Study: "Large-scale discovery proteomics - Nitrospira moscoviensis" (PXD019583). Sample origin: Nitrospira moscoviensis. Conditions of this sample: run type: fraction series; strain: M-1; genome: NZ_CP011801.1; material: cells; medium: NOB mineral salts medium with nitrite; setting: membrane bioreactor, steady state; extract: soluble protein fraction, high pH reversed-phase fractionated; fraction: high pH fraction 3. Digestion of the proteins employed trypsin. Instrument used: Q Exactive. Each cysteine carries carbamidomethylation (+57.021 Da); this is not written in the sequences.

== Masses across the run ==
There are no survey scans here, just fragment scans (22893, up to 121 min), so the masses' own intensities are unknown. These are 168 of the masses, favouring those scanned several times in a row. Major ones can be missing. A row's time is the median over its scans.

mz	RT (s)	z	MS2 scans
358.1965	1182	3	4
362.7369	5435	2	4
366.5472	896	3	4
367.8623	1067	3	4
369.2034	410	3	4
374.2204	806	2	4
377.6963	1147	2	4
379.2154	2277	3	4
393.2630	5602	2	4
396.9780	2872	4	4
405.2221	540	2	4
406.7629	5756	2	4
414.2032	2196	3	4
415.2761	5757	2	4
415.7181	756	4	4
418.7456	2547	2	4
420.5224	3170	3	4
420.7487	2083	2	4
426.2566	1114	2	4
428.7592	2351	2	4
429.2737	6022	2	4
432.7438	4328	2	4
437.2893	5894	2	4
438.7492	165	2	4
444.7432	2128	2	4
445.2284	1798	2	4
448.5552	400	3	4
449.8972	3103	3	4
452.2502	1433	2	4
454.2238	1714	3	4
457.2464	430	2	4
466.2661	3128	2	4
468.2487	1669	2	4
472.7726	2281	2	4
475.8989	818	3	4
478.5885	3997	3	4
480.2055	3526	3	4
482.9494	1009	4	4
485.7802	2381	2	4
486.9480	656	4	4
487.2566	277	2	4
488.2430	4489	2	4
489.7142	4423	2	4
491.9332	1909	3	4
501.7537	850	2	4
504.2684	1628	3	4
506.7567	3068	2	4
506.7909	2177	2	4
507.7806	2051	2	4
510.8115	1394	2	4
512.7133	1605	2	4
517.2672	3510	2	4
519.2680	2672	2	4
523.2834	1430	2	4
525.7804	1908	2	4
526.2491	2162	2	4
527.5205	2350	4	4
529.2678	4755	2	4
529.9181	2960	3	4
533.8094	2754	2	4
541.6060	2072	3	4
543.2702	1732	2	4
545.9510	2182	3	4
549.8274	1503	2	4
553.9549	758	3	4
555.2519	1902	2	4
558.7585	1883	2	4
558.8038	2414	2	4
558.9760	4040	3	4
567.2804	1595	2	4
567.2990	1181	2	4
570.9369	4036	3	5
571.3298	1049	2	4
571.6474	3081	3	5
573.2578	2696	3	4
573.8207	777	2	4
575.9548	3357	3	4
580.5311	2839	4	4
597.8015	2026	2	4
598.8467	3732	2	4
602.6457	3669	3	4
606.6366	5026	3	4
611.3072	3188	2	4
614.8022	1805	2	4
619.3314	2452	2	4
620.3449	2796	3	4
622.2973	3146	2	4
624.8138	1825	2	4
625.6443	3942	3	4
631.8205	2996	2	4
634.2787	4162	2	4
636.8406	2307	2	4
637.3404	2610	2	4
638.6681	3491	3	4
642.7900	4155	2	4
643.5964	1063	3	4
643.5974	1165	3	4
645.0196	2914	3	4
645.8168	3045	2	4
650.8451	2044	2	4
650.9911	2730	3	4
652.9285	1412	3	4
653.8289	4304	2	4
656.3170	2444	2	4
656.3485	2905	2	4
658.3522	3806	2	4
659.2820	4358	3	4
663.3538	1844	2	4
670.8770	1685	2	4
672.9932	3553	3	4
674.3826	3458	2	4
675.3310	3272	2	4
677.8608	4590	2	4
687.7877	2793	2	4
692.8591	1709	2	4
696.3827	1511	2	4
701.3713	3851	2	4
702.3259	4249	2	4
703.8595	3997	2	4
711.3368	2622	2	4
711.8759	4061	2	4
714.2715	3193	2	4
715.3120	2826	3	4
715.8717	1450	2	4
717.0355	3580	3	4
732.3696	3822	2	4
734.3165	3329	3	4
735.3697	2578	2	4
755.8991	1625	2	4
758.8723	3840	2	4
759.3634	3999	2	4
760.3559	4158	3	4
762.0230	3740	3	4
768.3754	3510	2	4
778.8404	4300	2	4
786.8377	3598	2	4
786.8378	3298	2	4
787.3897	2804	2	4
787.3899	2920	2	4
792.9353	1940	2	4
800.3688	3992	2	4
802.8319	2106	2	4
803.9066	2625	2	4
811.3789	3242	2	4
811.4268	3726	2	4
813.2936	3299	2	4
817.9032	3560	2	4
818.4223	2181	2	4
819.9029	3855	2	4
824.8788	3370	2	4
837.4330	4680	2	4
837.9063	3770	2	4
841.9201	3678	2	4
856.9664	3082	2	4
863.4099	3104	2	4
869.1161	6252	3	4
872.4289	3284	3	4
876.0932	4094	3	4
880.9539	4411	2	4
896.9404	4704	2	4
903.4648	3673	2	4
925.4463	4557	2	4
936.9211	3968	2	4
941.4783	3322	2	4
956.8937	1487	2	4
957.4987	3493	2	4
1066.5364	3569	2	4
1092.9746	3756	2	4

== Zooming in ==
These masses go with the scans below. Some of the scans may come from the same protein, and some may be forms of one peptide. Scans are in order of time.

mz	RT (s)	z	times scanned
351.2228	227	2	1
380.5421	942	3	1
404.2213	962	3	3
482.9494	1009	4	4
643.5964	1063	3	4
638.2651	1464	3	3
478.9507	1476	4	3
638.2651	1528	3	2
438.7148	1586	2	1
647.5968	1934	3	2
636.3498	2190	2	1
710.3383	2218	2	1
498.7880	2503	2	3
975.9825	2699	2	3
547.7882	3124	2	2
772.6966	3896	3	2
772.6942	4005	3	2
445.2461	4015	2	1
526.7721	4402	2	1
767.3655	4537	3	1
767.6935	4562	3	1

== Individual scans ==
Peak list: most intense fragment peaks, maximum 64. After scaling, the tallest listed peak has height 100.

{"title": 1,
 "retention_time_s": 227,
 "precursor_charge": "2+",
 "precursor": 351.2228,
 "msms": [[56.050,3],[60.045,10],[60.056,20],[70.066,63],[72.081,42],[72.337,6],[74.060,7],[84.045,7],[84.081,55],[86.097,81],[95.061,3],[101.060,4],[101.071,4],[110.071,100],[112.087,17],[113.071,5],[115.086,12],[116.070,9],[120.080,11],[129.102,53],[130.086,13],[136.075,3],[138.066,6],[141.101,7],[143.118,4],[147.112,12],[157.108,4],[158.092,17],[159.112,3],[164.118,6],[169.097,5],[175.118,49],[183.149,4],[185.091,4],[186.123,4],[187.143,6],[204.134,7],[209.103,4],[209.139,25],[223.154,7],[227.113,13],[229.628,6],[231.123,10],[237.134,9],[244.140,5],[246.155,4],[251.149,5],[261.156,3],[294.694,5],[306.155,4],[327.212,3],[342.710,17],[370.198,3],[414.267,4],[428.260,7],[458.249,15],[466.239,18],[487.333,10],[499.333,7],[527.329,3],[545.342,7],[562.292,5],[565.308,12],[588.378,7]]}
Annotated peaks: none made
Hits: unidentified

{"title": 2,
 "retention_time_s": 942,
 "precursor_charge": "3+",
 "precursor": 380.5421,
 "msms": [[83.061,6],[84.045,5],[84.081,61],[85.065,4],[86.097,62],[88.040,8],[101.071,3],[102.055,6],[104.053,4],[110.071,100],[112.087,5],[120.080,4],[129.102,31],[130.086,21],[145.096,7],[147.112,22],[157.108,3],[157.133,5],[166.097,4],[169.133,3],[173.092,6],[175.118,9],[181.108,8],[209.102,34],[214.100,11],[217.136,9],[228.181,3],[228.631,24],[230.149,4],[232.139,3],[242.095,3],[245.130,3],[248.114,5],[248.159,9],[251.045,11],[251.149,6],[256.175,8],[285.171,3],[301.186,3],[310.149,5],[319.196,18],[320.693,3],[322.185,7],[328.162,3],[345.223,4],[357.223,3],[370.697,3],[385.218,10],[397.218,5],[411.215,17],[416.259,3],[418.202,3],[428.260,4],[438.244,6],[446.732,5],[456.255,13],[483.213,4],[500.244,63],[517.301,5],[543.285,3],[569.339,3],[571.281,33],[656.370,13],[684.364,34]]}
Annotated peaks:
* 147.11 = y1 +K
* 248.16 = y2 +T
* 319.20 = y3 +A
* 456.26 = y4 +H
* 228.63 = y4++
* 569.34 = y5 +L
* 285.17 = y5++
* 320.69 = y6++ +A
* 256.18 = b2 +RV
* 385.22 = b3 +E
* 500.24 = b4 +D
* 571.28 = b5 +A
* 684.36 = b6 +L
* 411.22 = b7++ +H
* 446.73 = b8++ +A
* 129.10 = y1-H2O
* 130.09 = y1-NH3
* 230.15 = y2-H2O
* 301.19 = y3-H2O
* 438.24 = y4-H2O
* 120.08 = b2-NH3++
* 483.21 = b4-NH3
* 228.18 = a2
* 357.22 = a3
* 543.29 = a5
* 656.37 = a6
* 145.10 = internal AT-CO
* 173.09 = internal AT
* 181.11 = internal HA-CO
* 209.10 = internal HA
* 251.15 = internal LH
* 310.15 = internal HAT
* 322.19 = internal ALH
* 84.05 = imm(E-H2O)
* 84.08 = imm(K-NH3)
* 86.10 = imm(L/I)
* 88.04 = imm(D)
* 102.06 = imm(E)
* 110.07 = imm(H)
* 112.09 = imm(R-NH3)
Hits:
1. RVEDALHATK - 99%
From: Chaperonin GroEL (groEL, A0A0K2G9S5)

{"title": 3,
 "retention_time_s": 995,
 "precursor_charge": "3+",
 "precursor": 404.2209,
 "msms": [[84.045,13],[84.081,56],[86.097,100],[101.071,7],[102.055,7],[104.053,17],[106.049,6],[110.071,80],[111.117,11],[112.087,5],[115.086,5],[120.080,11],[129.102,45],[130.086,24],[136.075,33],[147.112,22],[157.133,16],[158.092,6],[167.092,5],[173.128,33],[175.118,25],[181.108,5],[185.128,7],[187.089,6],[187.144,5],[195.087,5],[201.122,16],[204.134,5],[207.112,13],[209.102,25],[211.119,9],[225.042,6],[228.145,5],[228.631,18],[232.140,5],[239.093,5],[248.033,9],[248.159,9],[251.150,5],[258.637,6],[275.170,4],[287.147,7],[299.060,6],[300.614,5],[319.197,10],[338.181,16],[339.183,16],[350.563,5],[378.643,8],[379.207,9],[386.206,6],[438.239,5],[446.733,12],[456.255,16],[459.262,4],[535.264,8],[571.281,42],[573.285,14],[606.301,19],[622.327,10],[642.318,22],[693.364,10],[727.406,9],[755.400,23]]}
Against scan 2, this peptide measures about 71.04 Da heavier. The peaks in common include that scan's y1, y2 and y3. Moved by the same mass, divided by the ion's charge: scan 2's b3 to 456.26 (b4 here), b4 to 571.28 (b5 here), b5 to 642.32 (b6 here), b6 to 755.40 (b7 here), b7++ to 446.73 (b8++ here).
Annotated peaks:
* 147.11 = y1 +K
* 248.16 = y2 +T
* 319.20 = y3 +A
* 228.15 = b2 +AR
* 456.26 = b4 +VE
* 228.63 = b4++
* 571.28 = b5 +D
* 642.32 = b6 +A
* 755.40 = b7 +L
* 446.73 = b8++ +H
* 129.10 = y1-H2O
* 130.09 = y1-NH3
* 211.12 = b2-NH3
* 727.41 = a7
* 157.13 = internal AL-CO
* 181.11 = internal HA-CO
* 185.13 = internal AL
* 209.10 = internal HA
* 251.15 = internal LH
* 84.05 = imm(E-H2O)
* 84.08 = imm(K-NH3)
* 86.10 = imm(L/I)
* 102.06 = imm(E)
* 110.07 = imm(H)
* 112.09 = imm(R-NH3)
Hits:
1. ARVEDALHATK - 99%
From: Chaperonin GroEL (groEL, A0A0K2G9S5)

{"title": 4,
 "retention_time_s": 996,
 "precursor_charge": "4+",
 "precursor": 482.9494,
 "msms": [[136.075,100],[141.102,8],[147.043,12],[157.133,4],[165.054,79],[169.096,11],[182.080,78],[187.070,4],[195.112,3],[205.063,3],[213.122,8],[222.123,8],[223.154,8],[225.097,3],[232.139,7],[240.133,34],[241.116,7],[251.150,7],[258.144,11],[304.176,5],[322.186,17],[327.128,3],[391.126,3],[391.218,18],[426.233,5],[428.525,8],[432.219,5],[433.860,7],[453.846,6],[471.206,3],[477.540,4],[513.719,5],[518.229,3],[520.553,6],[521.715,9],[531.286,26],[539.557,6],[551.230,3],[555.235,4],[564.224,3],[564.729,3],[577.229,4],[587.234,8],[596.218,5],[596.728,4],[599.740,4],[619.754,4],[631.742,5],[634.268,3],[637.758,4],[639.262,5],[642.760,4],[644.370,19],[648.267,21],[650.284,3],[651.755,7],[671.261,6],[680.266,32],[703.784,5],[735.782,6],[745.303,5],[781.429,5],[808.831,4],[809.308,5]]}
Annotated peaks:
* 182.08 = y1 +Y
* 258.14 = b2 +KE
* 426.23 = b4 +PA
* 650.28 = b13++
* 433.86 = b13+++
* 477.54 = b14+++ +M
* 520.55 = b15+++ +E
* 808.83 = b16++ +G
* 539.56 = b16+++
* 240.13 = b2-H2O
* 241.12 = b2-NH3
* 169.10 = b3-H2O++
* 136.08 = imm(Y)
Hits:
1. KEPAM[Oxidation]GGHGHSHGMEGMY - 70%
2. KEPAMGGHGHSHGM[Oxidation]EGMY - 15%
Same sequence; the site is what is uncertain.
From: Chaperonin GroEL (groEL, A0A0K2G9S5)

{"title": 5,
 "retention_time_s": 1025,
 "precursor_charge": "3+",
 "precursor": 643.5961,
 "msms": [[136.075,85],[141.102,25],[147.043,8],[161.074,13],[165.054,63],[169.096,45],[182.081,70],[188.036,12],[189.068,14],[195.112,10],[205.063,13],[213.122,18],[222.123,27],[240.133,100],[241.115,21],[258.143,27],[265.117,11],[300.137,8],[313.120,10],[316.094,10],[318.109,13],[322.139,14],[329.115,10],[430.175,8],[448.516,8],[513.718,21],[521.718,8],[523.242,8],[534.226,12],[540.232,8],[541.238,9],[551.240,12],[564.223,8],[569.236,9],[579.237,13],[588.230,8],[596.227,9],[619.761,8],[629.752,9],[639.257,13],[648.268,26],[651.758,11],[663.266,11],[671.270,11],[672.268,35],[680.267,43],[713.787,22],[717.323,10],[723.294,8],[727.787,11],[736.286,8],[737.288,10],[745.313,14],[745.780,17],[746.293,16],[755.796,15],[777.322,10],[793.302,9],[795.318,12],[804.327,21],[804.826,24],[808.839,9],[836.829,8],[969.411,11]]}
Annotated peaks:
* 182.08 = y1 +Y
* 313.12 = y2 +M
* 258.14 = b2 +KE
* 808.84 = b16++
* 240.13 = b2-H2O
* 241.12 = b2-NH3
* 169.10 = b3-H2O++
* 300.14 = internal PAM
* 318.11 = internal EGM
* 551.24 = internal PAMGGH
* 136.08 = imm(Y)
Hits:
1. KEPAMGGHGHSHGM[Oxidation]EGMY - 35%
2. KEPAM[Oxidation]GGHGHSHGMEGMY - 20%
Same sequence; the site is what is uncertain.
From: Chaperonin GroEL (groEL, A0A0K2G9S5), if the peptide is right

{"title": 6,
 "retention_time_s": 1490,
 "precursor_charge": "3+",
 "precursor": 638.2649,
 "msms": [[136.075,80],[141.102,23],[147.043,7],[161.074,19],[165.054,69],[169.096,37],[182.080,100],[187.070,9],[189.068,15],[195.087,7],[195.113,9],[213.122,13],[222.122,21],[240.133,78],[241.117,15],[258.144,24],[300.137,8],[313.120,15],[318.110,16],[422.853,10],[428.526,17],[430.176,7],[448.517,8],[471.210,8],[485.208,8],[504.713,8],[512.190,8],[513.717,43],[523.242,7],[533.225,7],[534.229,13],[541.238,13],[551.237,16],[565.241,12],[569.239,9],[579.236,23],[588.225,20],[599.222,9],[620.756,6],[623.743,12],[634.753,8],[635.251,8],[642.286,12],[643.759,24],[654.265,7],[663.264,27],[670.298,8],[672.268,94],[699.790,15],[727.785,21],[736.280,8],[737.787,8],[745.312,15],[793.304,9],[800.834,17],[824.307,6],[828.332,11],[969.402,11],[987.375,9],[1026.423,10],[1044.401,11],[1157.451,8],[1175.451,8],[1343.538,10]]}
Annotated peaks:
* 182.08 = y1 +Y
* 313.12 = y2 +M
* 824.31 = y7
* 828.33 = y16++
* 258.14 = b2 +KE
* 642.29 = b13++
* 800.83 = b16++ +MEG
* 240.13 = b2-H2O
* 241.12 = b2-NH3
* 169.10 = b3-H2O++
* 300.14 = internal PAM
* 318.11 = internal GME
* 551.24 = internal PAMGGH
* 136.08 = imm(Y)
Hits:
1. KEPAMGGHGHSHGMEGMY - 90%
From: Chaperonin GroEL (groEL, A0A0K2G9S5)

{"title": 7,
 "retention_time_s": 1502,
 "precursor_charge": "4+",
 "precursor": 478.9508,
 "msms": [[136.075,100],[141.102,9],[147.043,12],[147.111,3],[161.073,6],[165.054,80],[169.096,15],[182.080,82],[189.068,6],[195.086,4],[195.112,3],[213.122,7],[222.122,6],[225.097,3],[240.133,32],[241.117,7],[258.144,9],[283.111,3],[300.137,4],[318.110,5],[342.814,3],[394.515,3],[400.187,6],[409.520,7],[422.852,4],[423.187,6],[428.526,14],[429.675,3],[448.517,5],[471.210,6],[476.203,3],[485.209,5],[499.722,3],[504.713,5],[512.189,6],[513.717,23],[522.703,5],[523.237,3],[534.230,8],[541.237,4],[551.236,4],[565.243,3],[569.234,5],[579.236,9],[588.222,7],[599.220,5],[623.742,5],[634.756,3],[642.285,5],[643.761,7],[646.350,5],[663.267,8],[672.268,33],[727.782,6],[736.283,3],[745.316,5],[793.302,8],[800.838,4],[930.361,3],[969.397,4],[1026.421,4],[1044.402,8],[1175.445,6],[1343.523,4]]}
Same neutral mass as scan 6, in a different charge state and at about the same time. The peaks in common include scan 6's b2, b13++, b16++ and y1.
Annotated peaks:
* 182.08 = y1 +Y
* 258.14 = b2 +KE
* 409.52 = b12+++
* 642.29 = b13++ +G
* 428.53 = b13+++
* 800.84 = b16++ +MEG
* 534.23 = b16+++
* 240.13 = b2-H2O
* 241.12 = b2-NH3
* 169.10 = b3-H2O++
* 161.07 = internal MG-CO
* 189.07 = internal MG
* 195.09 = internal GH
* 225.10 = internal HS
* 300.14 = internal PAM
* 318.11 = internal GME
* 551.24 = internal PAMGGH
* 136.08 = imm(Y)
Hits:
1. KEPAMGGHGHSHGMEGMY - 90%
From: Chaperonin GroEL (groEL, A0A0K2G9S5)

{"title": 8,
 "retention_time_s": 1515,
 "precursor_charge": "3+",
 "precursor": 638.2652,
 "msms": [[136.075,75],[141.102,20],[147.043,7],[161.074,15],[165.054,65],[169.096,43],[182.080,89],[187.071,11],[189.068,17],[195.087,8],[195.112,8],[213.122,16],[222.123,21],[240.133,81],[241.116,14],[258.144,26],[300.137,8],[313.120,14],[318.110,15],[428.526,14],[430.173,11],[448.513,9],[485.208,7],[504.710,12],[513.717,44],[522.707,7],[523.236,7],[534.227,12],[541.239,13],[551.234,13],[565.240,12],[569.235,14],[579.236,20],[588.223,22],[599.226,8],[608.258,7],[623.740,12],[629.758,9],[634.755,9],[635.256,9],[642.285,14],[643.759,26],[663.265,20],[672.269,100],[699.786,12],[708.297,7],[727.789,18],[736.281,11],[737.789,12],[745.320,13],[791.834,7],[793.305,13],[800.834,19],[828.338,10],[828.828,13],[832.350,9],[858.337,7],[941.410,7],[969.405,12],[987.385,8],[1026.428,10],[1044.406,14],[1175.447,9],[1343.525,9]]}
Same neutral mass as scan 7, in a different charge state and at about the same time. The peaks in common include scan 7's b2, b13++, b16++ and y1.
Annotated peaks:
* 182.08 = y1 +Y
* 313.12 = y2 +M
* 258.14 = b2 +KE
* 642.29 = b13++
* 800.83 = b16++ +MEG
* 240.13 = b2-H2O
* 241.12 = b2-NH3
* 169.10 = b3-H2O++
* 791.83 = b16-H2O++
* 300.14 = internal PAM
* 318.11 = internal GME
* 551.23 = internal PAMGGH
* 136.08 = imm(Y)
Hits:
1. KEPAMGGHGHSHGMEGMY - 60%
From: Chaperonin GroEL (groEL, A0A0K2G9S5), if the peptide is right

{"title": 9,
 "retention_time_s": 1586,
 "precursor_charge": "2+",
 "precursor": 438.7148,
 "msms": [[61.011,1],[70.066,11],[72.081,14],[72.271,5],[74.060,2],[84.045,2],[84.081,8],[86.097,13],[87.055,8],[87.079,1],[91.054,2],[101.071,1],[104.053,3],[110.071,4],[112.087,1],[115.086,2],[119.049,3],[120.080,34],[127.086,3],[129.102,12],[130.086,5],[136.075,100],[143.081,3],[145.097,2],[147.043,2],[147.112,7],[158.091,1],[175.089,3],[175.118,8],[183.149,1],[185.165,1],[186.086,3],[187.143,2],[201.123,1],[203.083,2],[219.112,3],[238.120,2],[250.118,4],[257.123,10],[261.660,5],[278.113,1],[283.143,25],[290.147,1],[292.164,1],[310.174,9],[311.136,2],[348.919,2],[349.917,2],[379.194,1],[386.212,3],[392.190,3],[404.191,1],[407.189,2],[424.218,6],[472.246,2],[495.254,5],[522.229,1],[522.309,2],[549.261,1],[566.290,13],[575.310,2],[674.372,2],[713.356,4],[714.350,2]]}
Annotated peaks:
* 147.11 = y1 +K
* 310.17 = y2 +Y
* 424.22 = y3 +N
* 495.25 = y4 +A
* 566.29 = y5 +A
* 713.36 = y6 +F
* 311.14 = b2 +YF
* 129.10 = y1-H2O
* 130.09 = y1-NH3
* 292.16 = y2-H2O
* 407.19 = y3-NH3
* 549.26 = y5-NH3
* 283.14 = a2
* 115.09 = internal AA-CO
* 143.08 = internal AA
* 158.09 = internal AN-CO
* 186.09 = internal AN
* 219.11 = internal FA
* 250.12 = internal NY-CO
* 257.12 = internal AAN
* 278.11 = internal NY
* 290.15 = internal FAA
* 404.19 = internal FAAN
* 84.08 = imm(K-NH3)
* 87.06 = imm(N)
* 120.08 = imm(F)
* 136.08 = imm(Y)
Hits:
1. YFAANYK - 99%
From: Outer membrane protein beta-barrel domain-containing protein (NITMOv2_4554, A0A0K2GJ06)

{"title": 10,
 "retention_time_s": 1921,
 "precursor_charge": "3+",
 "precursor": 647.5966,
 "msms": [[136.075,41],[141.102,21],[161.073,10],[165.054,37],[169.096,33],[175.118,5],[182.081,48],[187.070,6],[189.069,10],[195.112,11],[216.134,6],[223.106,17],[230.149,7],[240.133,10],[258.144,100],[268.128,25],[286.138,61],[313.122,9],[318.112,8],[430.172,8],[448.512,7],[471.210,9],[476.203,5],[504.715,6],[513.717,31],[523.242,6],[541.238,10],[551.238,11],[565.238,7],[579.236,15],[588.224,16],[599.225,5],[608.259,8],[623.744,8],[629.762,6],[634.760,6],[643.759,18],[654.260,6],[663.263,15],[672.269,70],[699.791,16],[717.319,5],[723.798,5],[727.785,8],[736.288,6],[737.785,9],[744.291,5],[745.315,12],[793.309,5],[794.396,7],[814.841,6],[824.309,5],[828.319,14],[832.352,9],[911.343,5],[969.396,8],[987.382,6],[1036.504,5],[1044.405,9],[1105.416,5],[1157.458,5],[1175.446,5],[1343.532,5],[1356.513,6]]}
Annotated peaks:
* 182.08 = y1 +Y
* 313.12 = y2 +M
* 824.31 = y7
* 911.34 = y8 +S
* 1105.42 = y10 +GH
* 1356.51 = y13 +GGH
* 744.29 = y14++ +M
* 828.32 = y16++ +PA
* 286.14 = b2 +K[Formyl]E
* 814.84 = b16++
* 268.13 = b2-H2O
* 258.14 = a2
* 318.11 = internal GME
* 551.24 = internal PAMGGH
* 136.08 = imm(Y)
Hits:
1. K[Formyl]EPAMGGHGHSHGMEGMY - 35%
From: Chaperonin GroEL (groEL, A0A0K2G9S5), if the peptide is right

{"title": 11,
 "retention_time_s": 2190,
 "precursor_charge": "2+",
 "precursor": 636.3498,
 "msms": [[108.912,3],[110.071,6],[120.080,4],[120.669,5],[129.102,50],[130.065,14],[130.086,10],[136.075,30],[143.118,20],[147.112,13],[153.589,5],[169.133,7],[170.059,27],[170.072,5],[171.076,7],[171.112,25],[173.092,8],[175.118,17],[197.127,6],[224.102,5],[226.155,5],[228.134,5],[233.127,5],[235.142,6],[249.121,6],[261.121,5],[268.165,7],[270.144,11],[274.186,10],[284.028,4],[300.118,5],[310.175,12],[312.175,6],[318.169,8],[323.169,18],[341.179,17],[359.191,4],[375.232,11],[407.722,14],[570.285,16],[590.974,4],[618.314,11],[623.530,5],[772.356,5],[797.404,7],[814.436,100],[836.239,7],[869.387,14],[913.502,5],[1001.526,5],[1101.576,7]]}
Annotated peaks:
* 175.12 = y1 +R
* 375.23 = y3 +SI
* 618.31 = y5 +QD
* 814.44 = y7 +PV
* 407.72 = y7++
* 913.50 = y8 +V
* 1101.58 = y10 +TS
* 171.11 = b2 +VA
* 359.19 = b4 +TS
* 797.40 = y7-NH3
* 341.18 = b4-H2O
* 143.12 = a2
Hits:
1. VATSVPVQDSIR - 99%
From: DNA polymerase, beta-like region (NITMOv2_1891, A0A0K2GBG3)

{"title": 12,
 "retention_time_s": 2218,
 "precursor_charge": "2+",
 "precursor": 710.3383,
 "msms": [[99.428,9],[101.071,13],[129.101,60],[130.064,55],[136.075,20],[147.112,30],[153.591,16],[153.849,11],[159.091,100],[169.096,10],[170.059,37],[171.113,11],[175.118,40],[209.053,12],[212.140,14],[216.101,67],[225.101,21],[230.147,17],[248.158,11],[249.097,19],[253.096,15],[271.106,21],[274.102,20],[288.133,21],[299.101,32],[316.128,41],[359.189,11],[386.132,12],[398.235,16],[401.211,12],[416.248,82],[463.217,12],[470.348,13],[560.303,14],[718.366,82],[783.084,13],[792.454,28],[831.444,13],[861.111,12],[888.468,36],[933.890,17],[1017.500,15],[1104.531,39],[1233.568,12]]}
Annotated peaks:
* 147.11 = y1 +K
* 248.16 = y2 +T
* 416.25 = y4 +PA
* 560.30 = y6 +GS
* 718.37 = y8 +GT
* 831.44 = y9 +I
* 888.47 = y10 +G
* 1017.50 = y11 +E
* 1104.53 = y12 +S
* 1233.57 = y13 +E
* 316.13 = b2 +WE
* 129.10 = y1-H2O
* 230.15 = y2-H2O
* 398.24 = y4-H2O
* 288.13 = a2
* 274.10 = internal SEG
* 159.09 = imm(W)
Hits:
1. WESEGIGTGSPATK - 99%
From: Outer membrane protein beta-barrel domain-containing protein (NITMOv2_4554, A0A0K2GJ06)

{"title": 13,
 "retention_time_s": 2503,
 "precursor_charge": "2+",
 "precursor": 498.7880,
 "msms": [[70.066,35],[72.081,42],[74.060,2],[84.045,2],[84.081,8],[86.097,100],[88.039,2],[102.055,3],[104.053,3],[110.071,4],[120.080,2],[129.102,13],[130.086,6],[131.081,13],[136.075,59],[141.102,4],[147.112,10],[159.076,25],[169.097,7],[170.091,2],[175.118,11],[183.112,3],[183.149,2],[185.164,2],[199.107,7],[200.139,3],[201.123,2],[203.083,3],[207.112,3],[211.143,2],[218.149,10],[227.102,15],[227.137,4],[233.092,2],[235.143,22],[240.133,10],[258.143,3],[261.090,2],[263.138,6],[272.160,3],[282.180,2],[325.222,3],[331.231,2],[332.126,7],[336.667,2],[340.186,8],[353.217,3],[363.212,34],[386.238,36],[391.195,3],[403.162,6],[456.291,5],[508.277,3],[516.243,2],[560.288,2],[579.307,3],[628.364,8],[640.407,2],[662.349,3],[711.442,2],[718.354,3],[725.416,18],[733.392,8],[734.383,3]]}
Annotated peaks:
* 147.11 = y1 +K
* 218.15 = y2 +A
* 386.24 = y4 +PA
* 628.36 = y6 +EL
* 725.42 = y7 +P
* 363.21 = y7++
* 159.08 = b2 +SA
* 272.16 = b3 +L
* 129.10 = y1-H2O
* 130.09 = y1-NH3
* 200.14 = y2-H2O
* 201.12 = y2-NH3
* 131.08 = a2
* 141.10 = internal PA-CO
* 169.10 = internal PA
* 183.15 = internal LP-CO
* 199.11 = internal PE-CO
* 211.14 = internal LP
* 227.10 = internal PE
* 240.13 = internal PAA
* 282.18 = internal ALP
* 340.19 = internal LPE
* 353.22 = internal LPAA
* 508.28 = internal PELPA
* 579.31 = internal PELPAA
* 70.07 = imm(P)
* 84.05 = imm(E-H2O)
* 84.08 = imm(K-NH3)
* 86.10 = imm(L/I)
* 102.06 = imm(E)
Hits:
1. SALPELPAAK - 99%
From: Aspartyl/glutamyl-tRNA(Asn/Gln) amidotransferase subunit B (gatB, A0A0K2GFU3)

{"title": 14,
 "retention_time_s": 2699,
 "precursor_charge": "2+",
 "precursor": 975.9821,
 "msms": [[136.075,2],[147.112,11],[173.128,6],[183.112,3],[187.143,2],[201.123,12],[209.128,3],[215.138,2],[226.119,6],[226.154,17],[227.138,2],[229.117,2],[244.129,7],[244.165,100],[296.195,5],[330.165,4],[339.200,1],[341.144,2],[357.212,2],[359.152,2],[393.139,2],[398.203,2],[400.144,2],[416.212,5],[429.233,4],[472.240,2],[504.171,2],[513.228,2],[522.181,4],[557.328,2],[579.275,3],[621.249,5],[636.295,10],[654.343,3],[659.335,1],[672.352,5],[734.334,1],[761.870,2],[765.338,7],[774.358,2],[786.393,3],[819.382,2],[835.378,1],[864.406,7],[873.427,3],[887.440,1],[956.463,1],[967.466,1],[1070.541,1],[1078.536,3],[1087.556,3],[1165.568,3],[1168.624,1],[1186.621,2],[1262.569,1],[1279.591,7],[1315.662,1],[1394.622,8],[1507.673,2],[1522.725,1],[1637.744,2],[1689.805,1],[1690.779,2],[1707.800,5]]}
Annotated peaks:
* 147.11 = y1 +K
* 244.17 = y2 +P
* 416.21 = y4 +GD
* 579.28 = y5 +Y
* 636.30 = y6 +G
* 765.34 = y7 +E
* 864.41 = y8 +V
* 1078.54 = y10 +TI
* 1165.57 = y11 +S
* 1522.73 = y14 +KDN
* 761.87 = y14++
* 1637.74 = y15 +D
* 819.38 = y15++
* 201.12 = b2 +VT
* 429.23 = b4 +ID
* 557.33 = b5 +K
* 672.35 = b6 +D
* 786.39 = b7 +N
* 873.43 = b8 +S
* 1087.56 = b10 +TI
* 1186.62 = b11 +V
* 1315.66 = b12 +E
* 1707.80 = b16
* 226.15 = y2-H2O
* 227.14 = y2-NH3
* 398.20 = y4-H2O
* 183.11 = b2-H2O
* 296.20 = b3-H2O
* 654.34 = b6-H2O
* 956.46 = b9-H2O
* 1070.54 = b10-NH3
* 1168.62 = b11-H2O
* 1690.78 = b16-NH3
* 173.13 = a2
* 967.47 = precursor-NH3++
* 187.14 = internal TI-CO
* 215.14 = internal TI
* 229.12 = internal ID
* 244.13 = internal DK
* 330.17 = internal TID
* 357.21 = internal IDK
* 359.15 = internal DKD
* 393.14 = internal GYGD
* 472.24 = internal IDKD
* 136.08 = imm(Y)
Hits:
1. VTIDKDNSTIVEGYGDPK - 99%
From: Chaperonin GroEL (groEL, A0A0K2G9S5)

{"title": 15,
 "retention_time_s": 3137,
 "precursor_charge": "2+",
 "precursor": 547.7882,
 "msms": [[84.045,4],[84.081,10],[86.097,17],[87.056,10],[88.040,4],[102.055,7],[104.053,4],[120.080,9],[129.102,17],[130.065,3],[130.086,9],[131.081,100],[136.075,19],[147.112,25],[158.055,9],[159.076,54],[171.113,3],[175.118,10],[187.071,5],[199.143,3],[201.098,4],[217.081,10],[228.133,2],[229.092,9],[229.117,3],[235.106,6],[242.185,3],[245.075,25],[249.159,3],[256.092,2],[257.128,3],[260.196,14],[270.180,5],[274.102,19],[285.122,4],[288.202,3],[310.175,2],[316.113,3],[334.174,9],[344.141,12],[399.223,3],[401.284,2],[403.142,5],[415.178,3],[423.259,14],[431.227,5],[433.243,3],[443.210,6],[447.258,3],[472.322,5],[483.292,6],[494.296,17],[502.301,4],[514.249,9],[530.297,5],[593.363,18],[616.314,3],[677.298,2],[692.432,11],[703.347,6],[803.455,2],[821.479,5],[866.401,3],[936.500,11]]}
Annotated peaks:
* 147.11 = y1 +K
* 260.20 = y2 +L
* 423.26 = y3 +Y
* 494.30 = y4 +A
* 593.36 = y5 +V
* 692.43 = y6 +V
* 821.48 = y7 +E
* 936.50 = y8 +D
* 159.08 = b2 +SA
* 274.10 = b3 +D
* 403.14 = b4 +E
* 129.10 = y1-H2O
* 130.09 = y1-NH3
* 242.19 = y2-H2O
* 803.46 = y7-H2O
* 256.09 = b3-H2O
* 131.08 = a2
* 171.11 = internal VA
* 187.07 = internal AD
* 199.14 = internal VV
* 217.08 = internal DE-CO
* 229.12 = internal EV
* 235.11 = internal AY
* 245.08 = internal DE
* 270.18 = internal VVA
* 316.11 = internal ADE
* 334.17 = internal VAY
* 344.14 = internal DEV
* 399.22 = internal EVVA
* 415.18 = internal ADEV
* 433.24 = internal VVAY
* 443.21 = internal DEVV
* 447.26 = internal VAYL
* 84.05 = imm(E-H2O)
* 84.08 = imm(K-NH3)
* 86.10 = imm(L/I)
* 88.04 = imm(D)
* 102.06 = imm(E)
* 136.08 = imm(Y)
Hits:
1. SADEVVAYLK - 99%
From: Aspartyl/glutamyl-tRNA(Asn/Gln) amidotransferase subunit B (gatB, A0A0K2GFU3)

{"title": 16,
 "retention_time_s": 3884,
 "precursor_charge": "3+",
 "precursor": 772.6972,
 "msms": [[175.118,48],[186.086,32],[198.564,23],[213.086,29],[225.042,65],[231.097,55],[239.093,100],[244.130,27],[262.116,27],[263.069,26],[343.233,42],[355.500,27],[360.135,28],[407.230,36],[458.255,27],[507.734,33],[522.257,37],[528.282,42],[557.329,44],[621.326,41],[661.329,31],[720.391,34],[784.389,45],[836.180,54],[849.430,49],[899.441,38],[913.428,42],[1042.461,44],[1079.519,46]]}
Annotated peaks:
* 407.23 = y3 +M[Oxidation]IK
* 522.26 = y4 +D
* 621.33 = y5 +V
* 784.39 = y6 +Y
* 913.43 = y7 +E
* 1042.46 = y8 +E
* 528.28 = b5
* 343.23 = y3-CH4SO
* 557.33 = y5-CH4SO
* 720.39 = y6-CH4SO
* 849.43 = y7-CH4SO
* 1079.52 = y9-CH4SO
* 899.44 = b9-H2O
* 507.73 = b10-NH3++
* 244.13 = internal AAT
* 360.14 = internal TEE
Hits:
1. ADKNVNAGFNAATEEYVDM[Oxidation]IK - 90%
From: Chaperonin GroEL (groEL, A0A0K2G9S5)

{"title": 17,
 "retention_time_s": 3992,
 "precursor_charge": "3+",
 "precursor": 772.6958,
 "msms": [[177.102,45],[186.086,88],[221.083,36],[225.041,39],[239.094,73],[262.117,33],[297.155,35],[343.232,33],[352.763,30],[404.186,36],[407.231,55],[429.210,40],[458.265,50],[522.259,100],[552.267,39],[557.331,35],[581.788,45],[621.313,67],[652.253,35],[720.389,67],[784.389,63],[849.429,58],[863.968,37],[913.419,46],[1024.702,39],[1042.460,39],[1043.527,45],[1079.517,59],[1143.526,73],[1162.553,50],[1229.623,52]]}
The same precursor as scan 16, but 2 min later. The peaks in common include that scan's y3, y4, y6, y7 and y8.
Annotated peaks:
* 407.23 = y3 +M[Oxidation]IK
* 522.26 = y4 +D
* 784.39 = y6 +YV
* 913.42 = y7 +E
* 1042.46 = y8 +E
* 1143.53 = y9 +T
* 429.21 = b4
* 343.23 = y3-CH4SO
* 557.33 = y5-CH4SO
* 720.39 = y6-CH4SO
* 849.43 = y7-CH4SO
* 1079.52 = y9-CH4SO
* 297.16 = b3-H2O
Hits:
1. ADKNVNAGFNAATEEYVDM[Oxidation]IK - 90%
From: Chaperonin GroEL (groEL, A0A0K2G9S5)

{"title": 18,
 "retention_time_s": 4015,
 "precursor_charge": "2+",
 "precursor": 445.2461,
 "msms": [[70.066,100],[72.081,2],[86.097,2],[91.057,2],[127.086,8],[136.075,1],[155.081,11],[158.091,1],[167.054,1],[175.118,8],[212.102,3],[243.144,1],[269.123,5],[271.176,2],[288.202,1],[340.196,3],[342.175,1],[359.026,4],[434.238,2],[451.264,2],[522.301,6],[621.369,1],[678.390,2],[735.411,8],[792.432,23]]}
Annotated peaks:
* 175.12 = y1 +R
* 288.20 = y2 +L
* 451.26 = y3 +Y
* 522.30 = y4 +A
* 621.37 = y5 +V
* 678.39 = y6 +G
* 735.41 = y7 +G
* 792.43 = y8 +G
* 155.08 = b2 +PG
* 212.10 = b3 +G
* 269.12 = b4 +G
* 158.09 = y1-NH3
* 271.18 = y2-NH3
* 434.24 = y3-NH3
* 127.09 = a2
* 70.07 = imm(P)
* 72.08 = imm(V)
* 86.10 = imm(L/I)
* 136.08 = imm(Y)
Hits:
1. PGGGVAYLR - 99%
From: Chaperonin GroEL (groEL, A0A0K2G9S5)

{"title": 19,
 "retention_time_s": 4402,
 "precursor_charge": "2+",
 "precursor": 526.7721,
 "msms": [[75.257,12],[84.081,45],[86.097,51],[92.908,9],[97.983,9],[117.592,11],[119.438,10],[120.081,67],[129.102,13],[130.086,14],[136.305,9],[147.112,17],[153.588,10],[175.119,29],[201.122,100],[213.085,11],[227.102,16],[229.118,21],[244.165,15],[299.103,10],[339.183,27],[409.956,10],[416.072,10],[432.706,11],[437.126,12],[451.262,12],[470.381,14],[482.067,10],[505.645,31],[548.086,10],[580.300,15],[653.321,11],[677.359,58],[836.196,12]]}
Annotated peaks:
* 175.12 = y1 +R
* 451.26 = y3 +LY
* 580.30 = y4 +E
* 677.36 = y5 +P
* 339.18 = y5++
* 229.12 = b2 +DI
* 201.12 = a2
* 227.10 = internal PE
* 86.10 = imm(L/I)
* 120.08 = imm(F)
Hits:
1. DIFPELYR - 99%
From: Aspartyl/glutamyl-tRNA(Asn/Gln) amidotransferase subunit B (gatB, A0A0K2GFU3)

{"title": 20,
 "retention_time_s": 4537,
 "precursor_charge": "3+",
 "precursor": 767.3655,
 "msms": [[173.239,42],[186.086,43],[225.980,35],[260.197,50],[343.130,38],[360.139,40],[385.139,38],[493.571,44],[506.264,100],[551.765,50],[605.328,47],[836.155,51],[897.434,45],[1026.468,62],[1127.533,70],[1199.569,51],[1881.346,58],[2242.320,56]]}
Compared with scan 17, the neutral mass is about 15.99 Da lighter. Shifted by that mass: scan 17's y4 to 506.26, y7 to 897.43, y8 to 1026.47, y9 to 1127.53.
Annotated peaks:
* 260.20 = y2 +IK
* 506.26 = y4 +DM
* 605.33 = y5 +V
* 897.43 = y7 +EY
* 1026.47 = y8 +E
* 1127.53 = y9 +T
* 551.77 = b11++
* 186.09 = internal NA
* 360.14 = internal TEE
Hits:
1. ADKNVNAGFNAATEEYVDMIK - 90%
From: Chaperonin GroEL (groEL, A0A0K2G9S5)

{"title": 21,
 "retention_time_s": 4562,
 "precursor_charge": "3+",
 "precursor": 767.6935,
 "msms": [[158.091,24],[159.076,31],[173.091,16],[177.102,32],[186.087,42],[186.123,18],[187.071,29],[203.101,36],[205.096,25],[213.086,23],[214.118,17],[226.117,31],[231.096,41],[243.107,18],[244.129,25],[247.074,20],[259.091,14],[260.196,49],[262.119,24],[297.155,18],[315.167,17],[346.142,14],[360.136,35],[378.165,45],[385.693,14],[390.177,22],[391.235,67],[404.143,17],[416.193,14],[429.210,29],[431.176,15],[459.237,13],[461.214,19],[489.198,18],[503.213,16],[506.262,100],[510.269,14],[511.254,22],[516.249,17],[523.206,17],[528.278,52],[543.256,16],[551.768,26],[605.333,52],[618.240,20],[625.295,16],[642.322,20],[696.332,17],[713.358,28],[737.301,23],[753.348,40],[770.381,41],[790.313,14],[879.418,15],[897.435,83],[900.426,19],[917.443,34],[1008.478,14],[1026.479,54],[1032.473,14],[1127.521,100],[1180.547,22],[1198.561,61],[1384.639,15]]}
Relative to scan 20, the neutral mass is about 0.98 Da heavier. The peaks in common include that scan's y2, y4, y5, y7, y8 and y9.
Annotated peaks:
* 260.20 = y2 +IK
* 391.24 = y3 +M
* 506.26 = y4 +D
* 605.33 = y5 +V
* 897.44 = y7 +EY
* 1026.48 = y8 +E
* 1127.52 = y9 +T
* 1198.56 = y10 +A
* 1384.64 = y12 +N[Deamidated]A
* 187.07 = b2 +AD
* 315.17 = b3 +K
* 429.21 = b4 +N
* 528.28 = b5 +V
* 642.32 = b6 +N
* 713.36 = b7 +A
* 770.38 = b8 +G
* 385.69 = b8++
* 917.44 = b9 +F
* 459.24 = b9++
* 1032.47 = b10 +N[Deamidated]
* 879.42 = y7-H2O
* 1008.48 = y8-H2O
* 1180.55 = y10-H2O
* 297.16 = b3-H2O
* 510.27 = b5-H2O
* 511.25 = b5-NH3
* 625.30 = b6-NH3
* 696.33 = b7-NH3
* 753.35 = b8-NH3
* 900.43 = b9-NH3
* 543.26 = b11-H2O++
* 159.08 = a2
* 158.09 = internal NA-CO
* 173.09 = internal AT
* 177.10 = internal GF-CO
* 186.09 = internal NA
* 186.12 = internal NV-CO
* 203.10 = internal TE-CO
* 205.10 = internal GF
* 213.09 = internal TE-H2O
* 214.12 = internal NV
* 231.10 = internal TE
* 243.11 = internal NAG
* 244.13 = internal DK
* 247.07 = internal DM
* 259.09 = internal EE
* 346.14 = internal VDM
* 378.17 = internal YVD
* 390.18 = internal NAGF
* 431.18 = internal ATEE
* 523.21 = internal TEEY
Hits:
1. ADKNVNAGFN[Deamidated]AATEEYVDMIK - 55%
2. ADKNVNAGFNAATEEYVDMIK with an M+1 precursor - 40%
Deamidation and a 13C precursor both add about 1 Da.
From: Chaperonin GroEL (groEL, A0A0K2G9S5)

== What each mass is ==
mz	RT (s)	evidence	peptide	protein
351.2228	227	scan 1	not assigned	-
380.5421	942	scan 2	RVEDALHATK	groEL
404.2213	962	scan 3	ARVEDALHATK	groEL
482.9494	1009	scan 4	KEPAM[Oxidation]GGHGHSHGMEGMY (site uncertain)	groEL
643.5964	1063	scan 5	KEPAMGGHGHSHGM[Oxidation]EGMY (only a guess)	groEL, if the peptide is right
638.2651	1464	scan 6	KEPAMGGHGHSHGMEGMY	groEL
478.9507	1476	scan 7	KEPAMGGHGHSHGMEGMY	groEL
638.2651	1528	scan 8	KEPAMGGHGHSHGMEGMY (uncertain)	groEL, if the peptide is right
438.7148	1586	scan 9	YFAANYK	Outer membrane protein beta-barrel domain-containing protein (A0A0K2GJ06)
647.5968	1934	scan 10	K[Formyl]EPAMGGHGHSHGMEGMY (only a guess)	groEL, if the peptide is right
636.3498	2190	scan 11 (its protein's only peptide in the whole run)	VATSVPVQDSIR	DNA polymerase, beta-like region (A0A0K2GBG3) (rests on one peptide)
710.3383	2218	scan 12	WESEGIGTGSPATK	Outer membrane protein beta-barrel domain-containing protein (A0A0K2GJ06)
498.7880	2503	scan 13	SALPELPAAK	gatB
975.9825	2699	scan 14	VTIDKDNSTIVEGYGDPK	groEL
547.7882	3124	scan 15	SADEVVAYLK	gatB
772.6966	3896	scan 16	ADKNVNAGFNAATEEYVDM[Oxidation]IK	groEL
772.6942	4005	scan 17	ADKNVNAGFNAATEEYVDM[Oxidation]IK	groEL
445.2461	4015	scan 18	PGGGVAYLR	groEL
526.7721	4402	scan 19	DIFPELYR	gatB
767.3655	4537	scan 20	ADKNVNAGFNAATEEYVDMIK	groEL
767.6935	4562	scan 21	ADKNVNAGFN[Deamidated]AATEEYVDMIK (uncertain)	groEL

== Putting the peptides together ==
- Scans 2, 3, 4, 6, 7, 14, 16, 17, 18, 20 and 21: 6 peptides of Chaperonin GroEL (groEL, A0A0K2G9S5). These scans cover residues 322-339, 393-403, 412-420, 469-489 and 528-545 of its 545 residues. Scans 5, 8 and 10 may belong here too.
- Scans 9 and 12: 2 peptides of Outer membrane protein beta-barrel domain-containing protein (NITMOv2_4554, A0A0K2GJ06). These scans cover residues 197-217 of its 233 residues.
- Scans 13, 15 and 19: 3 peptides of Aspartyl/glutamyl-tRNA(Asn/Gln) amidotransferase subunit B (gatB, A0A0K2GFU3). These scans cover residues 161-170, 292-301 and 390-397 of its 476 residues.